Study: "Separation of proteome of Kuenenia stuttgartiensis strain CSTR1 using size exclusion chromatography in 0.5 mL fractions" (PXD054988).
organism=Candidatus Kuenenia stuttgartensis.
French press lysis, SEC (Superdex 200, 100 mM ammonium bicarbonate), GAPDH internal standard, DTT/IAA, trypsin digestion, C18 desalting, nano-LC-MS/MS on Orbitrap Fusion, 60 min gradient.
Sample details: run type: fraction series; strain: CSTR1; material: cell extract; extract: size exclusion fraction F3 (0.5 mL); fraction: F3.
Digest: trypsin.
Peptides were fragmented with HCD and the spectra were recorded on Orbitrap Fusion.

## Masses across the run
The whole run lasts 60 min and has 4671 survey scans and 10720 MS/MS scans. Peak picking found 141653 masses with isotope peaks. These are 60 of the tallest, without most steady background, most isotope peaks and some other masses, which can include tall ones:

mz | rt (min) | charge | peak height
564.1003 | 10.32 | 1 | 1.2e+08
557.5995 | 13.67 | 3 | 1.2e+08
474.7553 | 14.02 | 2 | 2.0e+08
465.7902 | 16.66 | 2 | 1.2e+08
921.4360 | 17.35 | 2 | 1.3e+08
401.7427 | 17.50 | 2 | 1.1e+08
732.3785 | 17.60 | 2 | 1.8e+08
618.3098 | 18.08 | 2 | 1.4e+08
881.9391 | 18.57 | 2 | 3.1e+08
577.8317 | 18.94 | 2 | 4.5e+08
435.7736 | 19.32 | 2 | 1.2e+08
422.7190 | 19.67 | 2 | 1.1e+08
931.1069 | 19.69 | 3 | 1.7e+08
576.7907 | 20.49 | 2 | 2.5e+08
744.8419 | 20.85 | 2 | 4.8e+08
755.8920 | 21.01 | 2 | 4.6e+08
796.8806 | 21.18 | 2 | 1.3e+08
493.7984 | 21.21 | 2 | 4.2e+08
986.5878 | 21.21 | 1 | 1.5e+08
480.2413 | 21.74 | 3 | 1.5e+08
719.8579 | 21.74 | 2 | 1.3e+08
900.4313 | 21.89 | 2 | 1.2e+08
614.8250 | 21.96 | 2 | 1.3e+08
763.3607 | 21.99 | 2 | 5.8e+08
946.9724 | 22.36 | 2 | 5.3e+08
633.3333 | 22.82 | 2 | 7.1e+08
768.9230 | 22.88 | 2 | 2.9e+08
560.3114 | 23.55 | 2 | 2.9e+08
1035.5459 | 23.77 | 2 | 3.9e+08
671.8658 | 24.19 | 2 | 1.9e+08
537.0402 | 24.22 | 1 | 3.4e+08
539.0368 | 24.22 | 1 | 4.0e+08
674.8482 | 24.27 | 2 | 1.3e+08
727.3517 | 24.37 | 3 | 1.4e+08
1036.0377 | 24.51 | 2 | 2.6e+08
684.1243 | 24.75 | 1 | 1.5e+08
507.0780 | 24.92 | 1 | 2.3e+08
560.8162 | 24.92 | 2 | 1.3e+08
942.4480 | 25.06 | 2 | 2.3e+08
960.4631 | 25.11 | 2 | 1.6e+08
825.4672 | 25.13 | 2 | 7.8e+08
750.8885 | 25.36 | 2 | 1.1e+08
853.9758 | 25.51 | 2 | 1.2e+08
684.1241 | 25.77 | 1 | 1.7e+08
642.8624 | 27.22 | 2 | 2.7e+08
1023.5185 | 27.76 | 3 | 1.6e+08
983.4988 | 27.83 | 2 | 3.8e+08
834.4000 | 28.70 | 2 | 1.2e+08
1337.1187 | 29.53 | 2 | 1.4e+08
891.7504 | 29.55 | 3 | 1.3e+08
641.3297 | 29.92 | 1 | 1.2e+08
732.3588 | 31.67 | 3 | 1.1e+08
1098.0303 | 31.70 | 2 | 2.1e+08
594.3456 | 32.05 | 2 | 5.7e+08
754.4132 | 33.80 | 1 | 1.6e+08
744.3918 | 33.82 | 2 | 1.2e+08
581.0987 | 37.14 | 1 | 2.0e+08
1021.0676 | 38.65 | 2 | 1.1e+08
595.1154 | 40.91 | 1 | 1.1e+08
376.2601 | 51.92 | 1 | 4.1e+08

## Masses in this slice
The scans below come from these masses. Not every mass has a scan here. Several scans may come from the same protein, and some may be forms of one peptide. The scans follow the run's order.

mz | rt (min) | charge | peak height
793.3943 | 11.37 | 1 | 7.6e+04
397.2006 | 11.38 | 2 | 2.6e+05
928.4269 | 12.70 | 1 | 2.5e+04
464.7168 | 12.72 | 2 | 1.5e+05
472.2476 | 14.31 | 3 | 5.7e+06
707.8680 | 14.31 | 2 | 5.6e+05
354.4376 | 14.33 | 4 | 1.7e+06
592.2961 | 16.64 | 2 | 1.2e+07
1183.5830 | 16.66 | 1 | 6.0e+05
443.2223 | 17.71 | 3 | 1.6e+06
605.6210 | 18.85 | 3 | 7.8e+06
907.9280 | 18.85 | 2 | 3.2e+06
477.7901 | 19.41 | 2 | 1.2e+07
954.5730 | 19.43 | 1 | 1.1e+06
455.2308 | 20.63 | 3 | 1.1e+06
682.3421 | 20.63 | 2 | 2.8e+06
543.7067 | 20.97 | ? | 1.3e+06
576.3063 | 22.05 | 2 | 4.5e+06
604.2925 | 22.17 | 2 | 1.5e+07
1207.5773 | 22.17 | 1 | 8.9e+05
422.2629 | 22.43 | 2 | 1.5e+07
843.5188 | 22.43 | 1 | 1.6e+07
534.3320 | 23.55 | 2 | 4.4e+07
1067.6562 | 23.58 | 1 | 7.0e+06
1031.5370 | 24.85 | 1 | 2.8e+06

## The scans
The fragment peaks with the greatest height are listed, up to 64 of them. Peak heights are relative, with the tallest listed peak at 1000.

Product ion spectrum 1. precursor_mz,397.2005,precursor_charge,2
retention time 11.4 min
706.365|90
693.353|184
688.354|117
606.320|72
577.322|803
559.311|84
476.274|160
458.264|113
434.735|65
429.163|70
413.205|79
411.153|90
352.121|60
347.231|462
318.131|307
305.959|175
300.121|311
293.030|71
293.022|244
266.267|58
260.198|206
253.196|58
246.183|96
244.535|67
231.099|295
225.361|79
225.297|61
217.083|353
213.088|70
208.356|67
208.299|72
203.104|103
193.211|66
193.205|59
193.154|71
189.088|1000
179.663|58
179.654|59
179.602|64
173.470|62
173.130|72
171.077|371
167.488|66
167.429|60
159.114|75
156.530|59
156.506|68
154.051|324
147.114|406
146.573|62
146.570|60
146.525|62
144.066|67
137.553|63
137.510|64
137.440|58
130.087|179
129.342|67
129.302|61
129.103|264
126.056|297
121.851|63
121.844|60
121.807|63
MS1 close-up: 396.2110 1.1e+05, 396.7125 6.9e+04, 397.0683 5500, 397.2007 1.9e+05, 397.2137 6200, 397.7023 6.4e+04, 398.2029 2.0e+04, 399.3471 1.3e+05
Peak assignments:
129.10	y1-H2O
130.09	y1-NH3
147.11	y1
189.09	a2
203.10	int. ET-CO
213.09	int. ET-H2O
217.08	b2
231.10	int. ET
260.20	y2
300.12	b3-H2O
318.13	b3
347.23	y3
429.16	b4-H2O
458.26	y4-H2O
476.27	y4
559.31	y5-H2O
577.32	y5
688.35	y6-H2O
706.37	y6
Possible peptides: {"SETESLK": "high"}
From: Multifunctional fusion protein (secF, A0A6G7GKN5, Kuenenia stuttgartiensis)

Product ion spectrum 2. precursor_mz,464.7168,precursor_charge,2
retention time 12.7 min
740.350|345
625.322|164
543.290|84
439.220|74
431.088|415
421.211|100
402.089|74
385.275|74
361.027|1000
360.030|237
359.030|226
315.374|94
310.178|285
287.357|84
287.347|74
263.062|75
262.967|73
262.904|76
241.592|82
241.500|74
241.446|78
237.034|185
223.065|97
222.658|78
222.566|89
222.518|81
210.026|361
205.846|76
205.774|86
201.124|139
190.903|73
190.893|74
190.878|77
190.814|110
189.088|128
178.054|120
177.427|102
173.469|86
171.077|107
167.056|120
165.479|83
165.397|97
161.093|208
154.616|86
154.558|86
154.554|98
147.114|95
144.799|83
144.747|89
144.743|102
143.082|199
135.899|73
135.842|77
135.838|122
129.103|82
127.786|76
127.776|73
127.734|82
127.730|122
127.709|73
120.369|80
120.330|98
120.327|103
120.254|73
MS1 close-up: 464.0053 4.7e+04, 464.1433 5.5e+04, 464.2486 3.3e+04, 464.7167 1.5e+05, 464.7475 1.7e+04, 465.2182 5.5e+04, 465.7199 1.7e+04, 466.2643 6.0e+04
Peak assignments:
129.10	y1-H2O
147.11	y1
161.09	a2
171.08	b2-H2O
189.09	b2
310.18	y2
421.21	y3-H2O
439.22	y3
625.32	y5
740.35	y6
Possible peptides: {"STDSVEYK": "high"}
From: Multifunctional fusion protein (secF, A0A6G7GKN5, Kuenenia stuttgartiensis)

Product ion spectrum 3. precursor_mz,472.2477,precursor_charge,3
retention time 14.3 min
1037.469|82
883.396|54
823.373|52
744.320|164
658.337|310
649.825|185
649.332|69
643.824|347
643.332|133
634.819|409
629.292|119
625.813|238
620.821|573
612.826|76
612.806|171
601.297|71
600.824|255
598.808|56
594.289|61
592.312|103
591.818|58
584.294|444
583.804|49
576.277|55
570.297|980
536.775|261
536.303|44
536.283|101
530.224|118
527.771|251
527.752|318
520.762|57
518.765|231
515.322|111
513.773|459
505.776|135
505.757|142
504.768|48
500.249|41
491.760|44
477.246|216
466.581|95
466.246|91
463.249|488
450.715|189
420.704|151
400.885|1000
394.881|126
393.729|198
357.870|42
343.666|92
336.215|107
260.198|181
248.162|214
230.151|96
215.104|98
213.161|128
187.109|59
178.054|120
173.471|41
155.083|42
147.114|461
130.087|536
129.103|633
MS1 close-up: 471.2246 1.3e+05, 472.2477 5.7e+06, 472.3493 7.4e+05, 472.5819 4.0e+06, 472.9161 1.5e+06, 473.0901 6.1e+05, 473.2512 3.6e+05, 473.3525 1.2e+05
Peak assignments:
129.10	y1-H2O
130.09	y1-NH3
147.11	y1
187.11	a2
215.10	b2
230.15	y2-H2O
248.16	y2
336.22	y6^2+
357.87	y9^3+
393.73	y7^2+
400.89	y10^3+
450.72	b7^2+
466.25	p-H2O^3+
466.58	p-H2O^3+ isotope
500.25	b4
515.32	y5
527.75	b9^2+
530.22	int. DERE
536.30	y9^2+
584.29	b10^2+
591.82	y10-H2O^2+
592.31	y10-NH3^2+
600.82	y10^2+
601.30	a5
625.81	b11-H2O^2+
629.29	b5
634.82	b11^2+
649.33	y11-H2O^2+
649.83	y11-NH3^2+
658.34	y11^2+
744.32	b6
883.40	b7-NH3
1037.47	b9-NH3
Possible peptides: {"VDEREDRPGITK": "high"}
From: Multifunctional fusion protein (secF, A0A6G7GKN5, Kuenenia stuttgartiensis)

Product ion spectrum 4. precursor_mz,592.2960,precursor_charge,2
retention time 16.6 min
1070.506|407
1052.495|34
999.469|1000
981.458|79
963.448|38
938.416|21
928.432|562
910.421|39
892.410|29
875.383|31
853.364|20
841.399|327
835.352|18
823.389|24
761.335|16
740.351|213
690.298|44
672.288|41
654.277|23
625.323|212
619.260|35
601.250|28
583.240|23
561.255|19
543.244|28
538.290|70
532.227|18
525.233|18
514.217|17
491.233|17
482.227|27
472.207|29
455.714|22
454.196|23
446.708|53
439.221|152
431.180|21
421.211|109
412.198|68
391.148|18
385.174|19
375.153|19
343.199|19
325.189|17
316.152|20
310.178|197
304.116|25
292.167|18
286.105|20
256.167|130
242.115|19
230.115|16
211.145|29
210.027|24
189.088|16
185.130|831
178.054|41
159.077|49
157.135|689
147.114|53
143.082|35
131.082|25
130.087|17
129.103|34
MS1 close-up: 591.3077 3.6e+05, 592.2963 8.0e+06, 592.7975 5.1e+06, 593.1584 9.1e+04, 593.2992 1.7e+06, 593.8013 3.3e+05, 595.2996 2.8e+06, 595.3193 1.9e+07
Relative to scan 2, the neutral mass is about 255.16 Da heavier. Recurring here: that scan's y1, y2, y3, y5 and y6.
Peak assignments:
129.10	y1-H2O
130.09	y1-NH3
131.08	int. AS-CO
143.08	int. AA
147.11	y1
157.14	a2
159.08	int. AS
185.13	b2
189.09	int. ST
230.12	int. AAS
256.17	b3
286.11	int. STD-H2O
292.17	y2-H2O
304.12	int. STD
310.18	y2
316.15	int. SVE
325.19	b4-H2O
343.20	b4
375.15	int. ASTD
391.15	int. STDS
412.20	y7-H2O^2+
421.21	y3-H2O
431.18	int. DSVE
439.22	y3
455.71	y8-H2O^2+
491.23	y9-H2O^2+
538.29	y4
625.32	y5
740.35	y6
823.39	y7-H2O
841.40	y7
910.42	y8-H2O
928.43	y8
981.46	y9-H2O
999.47	y9
1052.50	y10-H2O
1070.51	y10
Possible peptides: {"LAASTDSVEYK": "high"}
From: Multifunctional fusion protein (secF, A0A6G7GKN5, Kuenenia stuttgartiensis)

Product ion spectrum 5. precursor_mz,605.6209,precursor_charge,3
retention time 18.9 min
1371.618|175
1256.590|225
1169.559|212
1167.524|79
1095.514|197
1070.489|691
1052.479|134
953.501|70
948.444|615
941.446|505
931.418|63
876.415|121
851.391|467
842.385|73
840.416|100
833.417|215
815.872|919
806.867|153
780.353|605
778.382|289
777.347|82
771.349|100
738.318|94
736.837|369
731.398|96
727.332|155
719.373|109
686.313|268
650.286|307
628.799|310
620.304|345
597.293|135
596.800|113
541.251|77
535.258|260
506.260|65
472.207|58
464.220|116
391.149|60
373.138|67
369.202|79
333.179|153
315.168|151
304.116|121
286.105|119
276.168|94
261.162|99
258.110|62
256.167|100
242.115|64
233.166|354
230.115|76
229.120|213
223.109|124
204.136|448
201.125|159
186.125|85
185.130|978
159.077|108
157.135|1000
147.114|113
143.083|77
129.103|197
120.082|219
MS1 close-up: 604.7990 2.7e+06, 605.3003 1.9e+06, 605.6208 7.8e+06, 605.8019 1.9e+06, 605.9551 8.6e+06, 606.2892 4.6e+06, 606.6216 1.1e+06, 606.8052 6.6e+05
Relative to scan 4, the neutral mass is about 631.26 Da heavier. The peaks in common include scan 4's b2, b3 and y1. Shifted by that mass: scan 4's y2 to 941.45 (y8 here), y3 to 1070.49 (y9 here), y4 to 1169.56 (y10 here), y5 to 1256.59 (y11 here), y6 to 1371.62 (y12 here).
Peak assignments:
129.10	y1-H2O
143.08	int. AA
147.11	y1
157.14	a2
159.08	int. AS
185.13	b2
186.13	y2-H2O
201.13	int. VE-CO
204.14	y2
229.12	int. VE
230.12	int. AAS
256.17	b3
286.11	int. STD-H2O
304.12	int. STD
315.17	y3-H2O
333.18	y3
391.15	int. STDS
464.22	y4
535.26	y5
628.80	y11^2+
650.29	y6
686.31	y12^2+
736.84	y13^2+
771.35	y14-H2O^2+
778.38	y7
780.35	y14^2+
806.87	y15-H2O^2+
815.87	y15^2+
842.39	y16-H2O^2+
851.39	y16^2+
941.45	y8
1052.48	y9-H2O
1070.49	y9
1169.56	y10
1256.59	y11
1371.62	y12
Possible peptides: {"LAASTDSVEYKDAMEGK": "high"}
From: Multifunctional fusion protein (secF, A0A6G7GKN5, Kuenenia stuttgartiensis)

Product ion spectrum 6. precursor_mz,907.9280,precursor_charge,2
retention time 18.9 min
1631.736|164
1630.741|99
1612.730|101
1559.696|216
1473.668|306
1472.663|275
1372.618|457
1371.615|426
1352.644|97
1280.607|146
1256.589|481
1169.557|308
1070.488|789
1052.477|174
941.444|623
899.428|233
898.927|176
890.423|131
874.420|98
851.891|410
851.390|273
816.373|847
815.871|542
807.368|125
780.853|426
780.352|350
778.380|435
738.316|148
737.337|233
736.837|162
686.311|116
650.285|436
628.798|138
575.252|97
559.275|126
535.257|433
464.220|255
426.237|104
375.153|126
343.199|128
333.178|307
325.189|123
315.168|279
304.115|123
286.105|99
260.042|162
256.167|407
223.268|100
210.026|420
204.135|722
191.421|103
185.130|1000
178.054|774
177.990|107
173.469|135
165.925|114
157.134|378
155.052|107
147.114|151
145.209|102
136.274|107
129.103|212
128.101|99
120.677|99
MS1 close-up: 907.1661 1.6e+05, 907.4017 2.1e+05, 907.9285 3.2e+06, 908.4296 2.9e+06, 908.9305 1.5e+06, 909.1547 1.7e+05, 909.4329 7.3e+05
Same neutral mass as scan 5, at another charge and at about the same time. Shared peaks include that scan's y11, y11^2+, y12, y12^2+, y13^2+, y14^2+, y15^2+ and y16^2+.
Peak assignments:
129.10	y1-H2O
147.11	y1
157.13	a2
185.13	b2
204.14	y2
256.17	b3
286.11	int. STD-H2O
304.12	int. STD
315.17	y3-H2O
325.19	b4-H2O
333.18	y3
343.20	b4
375.15	int. ASTD
426.24	b5-H2O
464.22	y4
535.26	y5
559.28	b6
628.80	y11^2+
650.29	y6
686.31	y12^2+
736.84	y13^2+
737.34	y13^2+ isotope
778.38	y7
780.35	y14^2+
780.85	y14^2+ isotope
815.87	y15^2+
816.37	y15^2+ isotope
851.39	y16^2+
851.89	y16^2+ isotope
874.42	b9
898.93	p-H2O^2+
899.43	p-H2O^2+ isotope
941.44	y8
1052.48	y9-H2O
1070.49	y9
1169.56	y10
1256.59	y11
1280.61	b12
1371.62	y12
1372.62	y12 isotope
1472.66	y13
1473.67	y13 isotope
1559.70	y14
1612.73	y15-H2O
1630.74	y15
1631.74	y15 isotope
Possible peptides: {"LAASTDSVEYKDAMEGK": "high"}
From: Multifunctional fusion protein (secF, A0A6G7GKN5, Kuenenia stuttgartiensis)

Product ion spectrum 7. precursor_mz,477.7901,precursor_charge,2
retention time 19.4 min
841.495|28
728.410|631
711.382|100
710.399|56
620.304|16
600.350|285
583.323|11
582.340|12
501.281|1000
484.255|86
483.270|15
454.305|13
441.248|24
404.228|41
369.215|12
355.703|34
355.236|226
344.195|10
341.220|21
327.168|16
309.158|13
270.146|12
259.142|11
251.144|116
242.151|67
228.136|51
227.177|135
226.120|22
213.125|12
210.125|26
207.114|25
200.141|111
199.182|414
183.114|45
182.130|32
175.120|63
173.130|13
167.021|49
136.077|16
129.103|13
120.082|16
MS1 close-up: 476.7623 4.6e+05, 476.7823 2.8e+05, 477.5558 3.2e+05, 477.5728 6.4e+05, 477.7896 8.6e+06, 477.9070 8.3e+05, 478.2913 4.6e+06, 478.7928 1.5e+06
Peak assignments:
175.12	y1
199.18	a2
200.14	int. QV-CO
226.12	int. PGA
227.18	b2
228.14	int. QV
242.15	int. IQ
251.14	y5^2+
259.14	y2-NH3
327.17	int. PGAT
341.22	int. IQV
355.24	b3
355.70	y7-H2O^2+
404.23	y4
454.31	b4
483.27	y5-H2O
484.26	y5-NH3
501.28	y5
582.34	y6-H2O
583.32	y6-NH3
600.35	y6
710.40	y7-H2O
711.38	y7-NH3
728.41	y7
841.50	y8
Possible peptides: {"LIQVPGATR": "high"}
From: Multifunctional fusion protein (secF, A0A6G7GKN5, Kuenenia stuttgartiensis)

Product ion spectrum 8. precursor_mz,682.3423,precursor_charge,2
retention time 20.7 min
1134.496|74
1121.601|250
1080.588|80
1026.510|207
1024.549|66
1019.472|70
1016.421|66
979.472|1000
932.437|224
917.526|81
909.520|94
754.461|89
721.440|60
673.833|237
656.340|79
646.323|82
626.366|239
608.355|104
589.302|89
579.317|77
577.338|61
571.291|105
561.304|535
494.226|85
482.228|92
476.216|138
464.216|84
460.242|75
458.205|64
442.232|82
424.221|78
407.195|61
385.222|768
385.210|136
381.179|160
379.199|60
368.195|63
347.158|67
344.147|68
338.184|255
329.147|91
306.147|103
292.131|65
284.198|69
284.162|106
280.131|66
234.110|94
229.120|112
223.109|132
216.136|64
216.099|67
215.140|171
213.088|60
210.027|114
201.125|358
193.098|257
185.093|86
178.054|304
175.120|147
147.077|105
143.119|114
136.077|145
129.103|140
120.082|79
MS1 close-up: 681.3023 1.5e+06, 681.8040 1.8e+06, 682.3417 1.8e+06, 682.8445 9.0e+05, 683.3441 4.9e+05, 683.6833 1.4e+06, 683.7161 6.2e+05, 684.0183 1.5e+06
Peak assignments:
136.08	Imm-Y
175.12	y1
338.18	y2
368.20	b3-NH3
385.22	b3
673.83	p-NH3^2+
979.47	y8
1026.51	b9
Possible peptides: {"RIDPQGVMEYR": "fairly high"}
From: Multifunctional fusion protein (secF, A0A6G7GKN5, Kuenenia stuttgartiensis)
Probably co-isolated: GIIYYKPVTPGR (2+, m/z 682.39): b3 284.20, y6 626.37, y7 754.46, y8 917.53, y9 1080.59

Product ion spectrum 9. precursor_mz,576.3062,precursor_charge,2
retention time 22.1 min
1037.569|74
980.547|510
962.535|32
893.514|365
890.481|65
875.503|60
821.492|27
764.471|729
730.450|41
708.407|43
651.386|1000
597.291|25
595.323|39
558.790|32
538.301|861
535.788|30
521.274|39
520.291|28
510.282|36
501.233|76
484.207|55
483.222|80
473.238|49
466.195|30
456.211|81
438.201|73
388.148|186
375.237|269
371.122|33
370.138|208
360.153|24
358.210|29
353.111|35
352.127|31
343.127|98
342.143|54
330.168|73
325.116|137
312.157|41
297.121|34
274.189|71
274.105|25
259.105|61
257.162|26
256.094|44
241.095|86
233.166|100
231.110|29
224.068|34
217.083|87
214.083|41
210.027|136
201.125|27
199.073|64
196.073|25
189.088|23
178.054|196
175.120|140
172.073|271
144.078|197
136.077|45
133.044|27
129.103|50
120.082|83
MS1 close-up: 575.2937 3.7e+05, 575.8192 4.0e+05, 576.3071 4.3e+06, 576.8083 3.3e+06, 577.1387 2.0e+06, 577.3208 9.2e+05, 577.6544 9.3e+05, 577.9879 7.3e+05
Peak assignments:
136.08	Imm-Y
144.08	a2
172.07	b2
175.12	y1
189.09	int. SE-CO
199.07	int. SE-H2O
201.13	int. TV
217.08	int. SE
231.11	a3
241.10	b3-H2O
256.09	int. GSE-H2O
257.16	y2-NH3
259.11	b3
274.11	int. GSE
274.19	y2
312.16	int. SEL-H2O
330.17	int. SEL
358.21	y3-NH3
360.15	a4
370.14	b4-H2O
375.24	y3
388.15	b4
473.24	a5
483.22	b5-H2O
501.23	b5
510.28	y9-H2O^2+
520.29	y4-H2O
521.27	y4-NH3
538.30	y4
651.39	y5
764.47	y6
875.50	y7-H2O
893.51	y7
962.54	y8-H2O
980.55	y8
1037.57	y9
Possible peptides: {"(+57.02)-GGSELLYTVR": "medium"}
From: Multifunctional fusion protein (secF, A0A6G7GKN5, Kuenenia stuttgartiensis), if the peptide is right

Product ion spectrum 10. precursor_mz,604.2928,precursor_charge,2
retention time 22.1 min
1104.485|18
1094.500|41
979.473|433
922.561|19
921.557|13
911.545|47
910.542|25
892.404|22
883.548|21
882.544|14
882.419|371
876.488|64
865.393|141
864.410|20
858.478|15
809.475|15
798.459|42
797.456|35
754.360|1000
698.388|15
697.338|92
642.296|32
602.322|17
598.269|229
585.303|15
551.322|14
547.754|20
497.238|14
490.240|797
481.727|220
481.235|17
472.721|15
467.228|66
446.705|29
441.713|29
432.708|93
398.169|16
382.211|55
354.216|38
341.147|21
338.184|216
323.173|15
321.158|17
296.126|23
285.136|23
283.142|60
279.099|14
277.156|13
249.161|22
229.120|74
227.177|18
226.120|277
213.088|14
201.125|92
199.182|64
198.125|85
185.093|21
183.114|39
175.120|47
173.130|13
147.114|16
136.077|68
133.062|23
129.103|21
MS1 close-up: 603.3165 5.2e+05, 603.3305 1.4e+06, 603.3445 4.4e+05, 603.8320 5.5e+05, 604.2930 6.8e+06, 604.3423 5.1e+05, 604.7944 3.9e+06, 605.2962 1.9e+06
Relative to scan 8, the neutral mass is about 156.10 Da lighter. The peaks in common include scan 8's y1, y2 and y8. Shifted by that mass: scan 8's b3 to 229.12 (b2 here).
Peak assignments:
136.08	Imm-Y
175.12	y1
185.09	int. DP-CO
198.13	int. PQ-CO
201.13	a2
213.09	int. DP
226.12	int. PQ
229.12	b2
283.14	int. PQG
321.16	y2-NH3
338.18	y2
341.15	int. DPQ
382.21	int. PQGV
398.17	int. DPQG
432.71	y7-H2O^2+
441.71	y7^2+
467.23	y3
481.24	y8-H2O^2+
481.73	y8-NH3^2+
490.24	y8^2+
547.75	y9^2+
598.27	y4
642.30	int. PQGVME
697.34	y5
754.36	y6
864.41	y7-H2O
865.39	y7-NH3
882.42	y7
979.47	y8
1094.50	y9
Possible peptides: {"IDPQGVMEYR": "high"}
From: Multifunctional fusion protein (secF, A0A6G7GKN5, Kuenenia stuttgartiensis)

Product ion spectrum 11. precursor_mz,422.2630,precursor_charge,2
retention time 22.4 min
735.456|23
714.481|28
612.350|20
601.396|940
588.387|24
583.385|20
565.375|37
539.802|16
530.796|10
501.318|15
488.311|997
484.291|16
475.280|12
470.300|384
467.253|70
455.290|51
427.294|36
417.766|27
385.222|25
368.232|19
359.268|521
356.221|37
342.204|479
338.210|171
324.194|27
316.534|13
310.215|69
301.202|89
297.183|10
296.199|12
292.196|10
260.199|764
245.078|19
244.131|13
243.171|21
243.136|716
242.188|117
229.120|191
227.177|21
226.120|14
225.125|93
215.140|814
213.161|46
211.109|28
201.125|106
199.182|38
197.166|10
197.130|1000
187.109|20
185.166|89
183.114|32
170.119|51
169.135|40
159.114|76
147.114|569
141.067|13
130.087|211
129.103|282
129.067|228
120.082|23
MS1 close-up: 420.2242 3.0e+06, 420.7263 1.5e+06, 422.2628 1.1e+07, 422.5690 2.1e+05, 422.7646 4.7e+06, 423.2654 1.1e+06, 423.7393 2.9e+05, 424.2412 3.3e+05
Peak assignments:
129.10	y1-H2O
130.09	y1-NH3
147.11	y1
185.17	int. VL-CO
199.18	int. II-CO
201.13	int. EV-CO
211.11	int. EV-H2O
213.16	int. VL
215.14	a2
225.13	b2-H2O
227.18	int. II
229.12	int. EV
242.19	y2-H2O
243.14	b2
243.17	y2-NH3
260.20	y2
292.20	y5-H2O^2+
301.20	y5^2+
324.19	int. IEV-H2O
338.21	b3-H2O
342.20	int. IEV
356.22	b3
359.27	y3
455.29	int. IIEV
467.25	b4-H2O
470.30	y4-H2O
488.31	y4
583.39	y5-H2O
601.40	y5
714.48	y6
Possible peptides: {"EIIEVLK": "fairly high", "EILEVIK": "very low"}
From: Multifunctional fusion protein (secF, A0A6G7GKN5, Kuenenia stuttgartiensis)

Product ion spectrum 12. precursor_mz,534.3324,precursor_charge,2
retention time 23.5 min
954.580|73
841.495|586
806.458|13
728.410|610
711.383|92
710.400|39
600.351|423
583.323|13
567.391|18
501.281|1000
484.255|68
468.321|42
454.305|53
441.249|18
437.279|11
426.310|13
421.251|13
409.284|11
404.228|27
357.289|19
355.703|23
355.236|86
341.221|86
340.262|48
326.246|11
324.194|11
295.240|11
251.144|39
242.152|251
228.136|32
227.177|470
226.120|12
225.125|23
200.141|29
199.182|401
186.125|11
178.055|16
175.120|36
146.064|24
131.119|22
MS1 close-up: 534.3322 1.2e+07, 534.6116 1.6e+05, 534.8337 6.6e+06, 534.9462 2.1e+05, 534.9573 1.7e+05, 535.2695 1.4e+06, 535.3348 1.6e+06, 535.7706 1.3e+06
Against scan 7, the neutral mass is about 113.08 Da heavier. Recurring here: scan 7's b2, y1, y4, y5, y5^2+, y6, y7 and y8. Shifted by that mass: that scan's b3 to 468.32 (b4 here), b4 to 567.39 (b5 here).
Peak assignments:
175.12	y1
199.18	a2
200.14	int. QV-CO
226.12	int. PGA
227.18	b2
228.14	int. QV
242.15	int. IQ
251.14	y5^2+
340.26	b3
341.22	int. IQV
355.24	int. LIQ
355.70	y7-H2O^2+
404.23	y4
421.25	y8^2+
454.31	int. LIQV
468.32	b4
484.26	y5-NH3
501.28	y5
567.39	b5
583.32	y6-NH3
600.35	y6
710.40	y7-H2O
711.38	y7-NH3
728.41	y7
841.50	y8
954.58	y9
Possible peptides: {"ILIQVPGATR": "high"}
From: Multifunctional fusion protein (secF, A0A6G7GKN5, Kuenenia stuttgartiensis)

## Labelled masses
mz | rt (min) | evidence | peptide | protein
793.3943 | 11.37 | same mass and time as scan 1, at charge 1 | SETESLK | secF
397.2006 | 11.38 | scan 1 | SETESLK | secF
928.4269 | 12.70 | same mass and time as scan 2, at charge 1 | STDSVEYK | secF
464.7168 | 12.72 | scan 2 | STDSVEYK | secF
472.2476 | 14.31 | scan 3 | VDEREDRPGITK | secF
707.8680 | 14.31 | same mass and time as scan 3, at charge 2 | VDEREDRPGITK | secF
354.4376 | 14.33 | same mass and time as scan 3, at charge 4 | VDEREDRPGITK | secF
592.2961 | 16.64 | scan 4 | LAASTDSVEYK | secF
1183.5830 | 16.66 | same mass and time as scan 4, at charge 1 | LAASTDSVEYK | secF
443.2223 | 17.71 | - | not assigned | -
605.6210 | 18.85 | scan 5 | LAASTDSVEYKDAMEGK | secF
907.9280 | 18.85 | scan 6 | LAASTDSVEYKDAMEGK | secF
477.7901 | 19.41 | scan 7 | LIQVPGATR | secF
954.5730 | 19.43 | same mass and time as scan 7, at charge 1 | LIQVPGATR | secF
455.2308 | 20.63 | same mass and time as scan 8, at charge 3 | RIDPQGVMEYR | secF
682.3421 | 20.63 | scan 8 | RIDPQGVMEYR | secF
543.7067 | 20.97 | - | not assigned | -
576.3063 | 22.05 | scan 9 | (+57.02)-GGSELLYTVR (uncertain) | secF, if the peptide is right
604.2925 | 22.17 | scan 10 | IDPQGVMEYR | secF
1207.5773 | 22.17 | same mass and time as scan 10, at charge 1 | IDPQGVMEYR | secF
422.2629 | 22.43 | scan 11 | EIIEVLK | secF
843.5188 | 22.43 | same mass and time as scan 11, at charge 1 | EIIEVLK | secF
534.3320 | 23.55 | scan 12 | ILIQVPGATR | secF
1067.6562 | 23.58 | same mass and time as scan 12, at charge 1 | ILIQVPGATR | secF
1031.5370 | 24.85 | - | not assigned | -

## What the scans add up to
- Scans 1, 2, 3, 4, 5, 6, 7, 8, 10, 11 and 12: 10 peptides of Multifunctional fusion protein (secF, A0A6G7GKN5, Kuenenia stuttgartiensis). These scans cover residues 110-128, 130-140, 149-165 and 178-194 of its 1158 residues. Scan 9 may belong here too.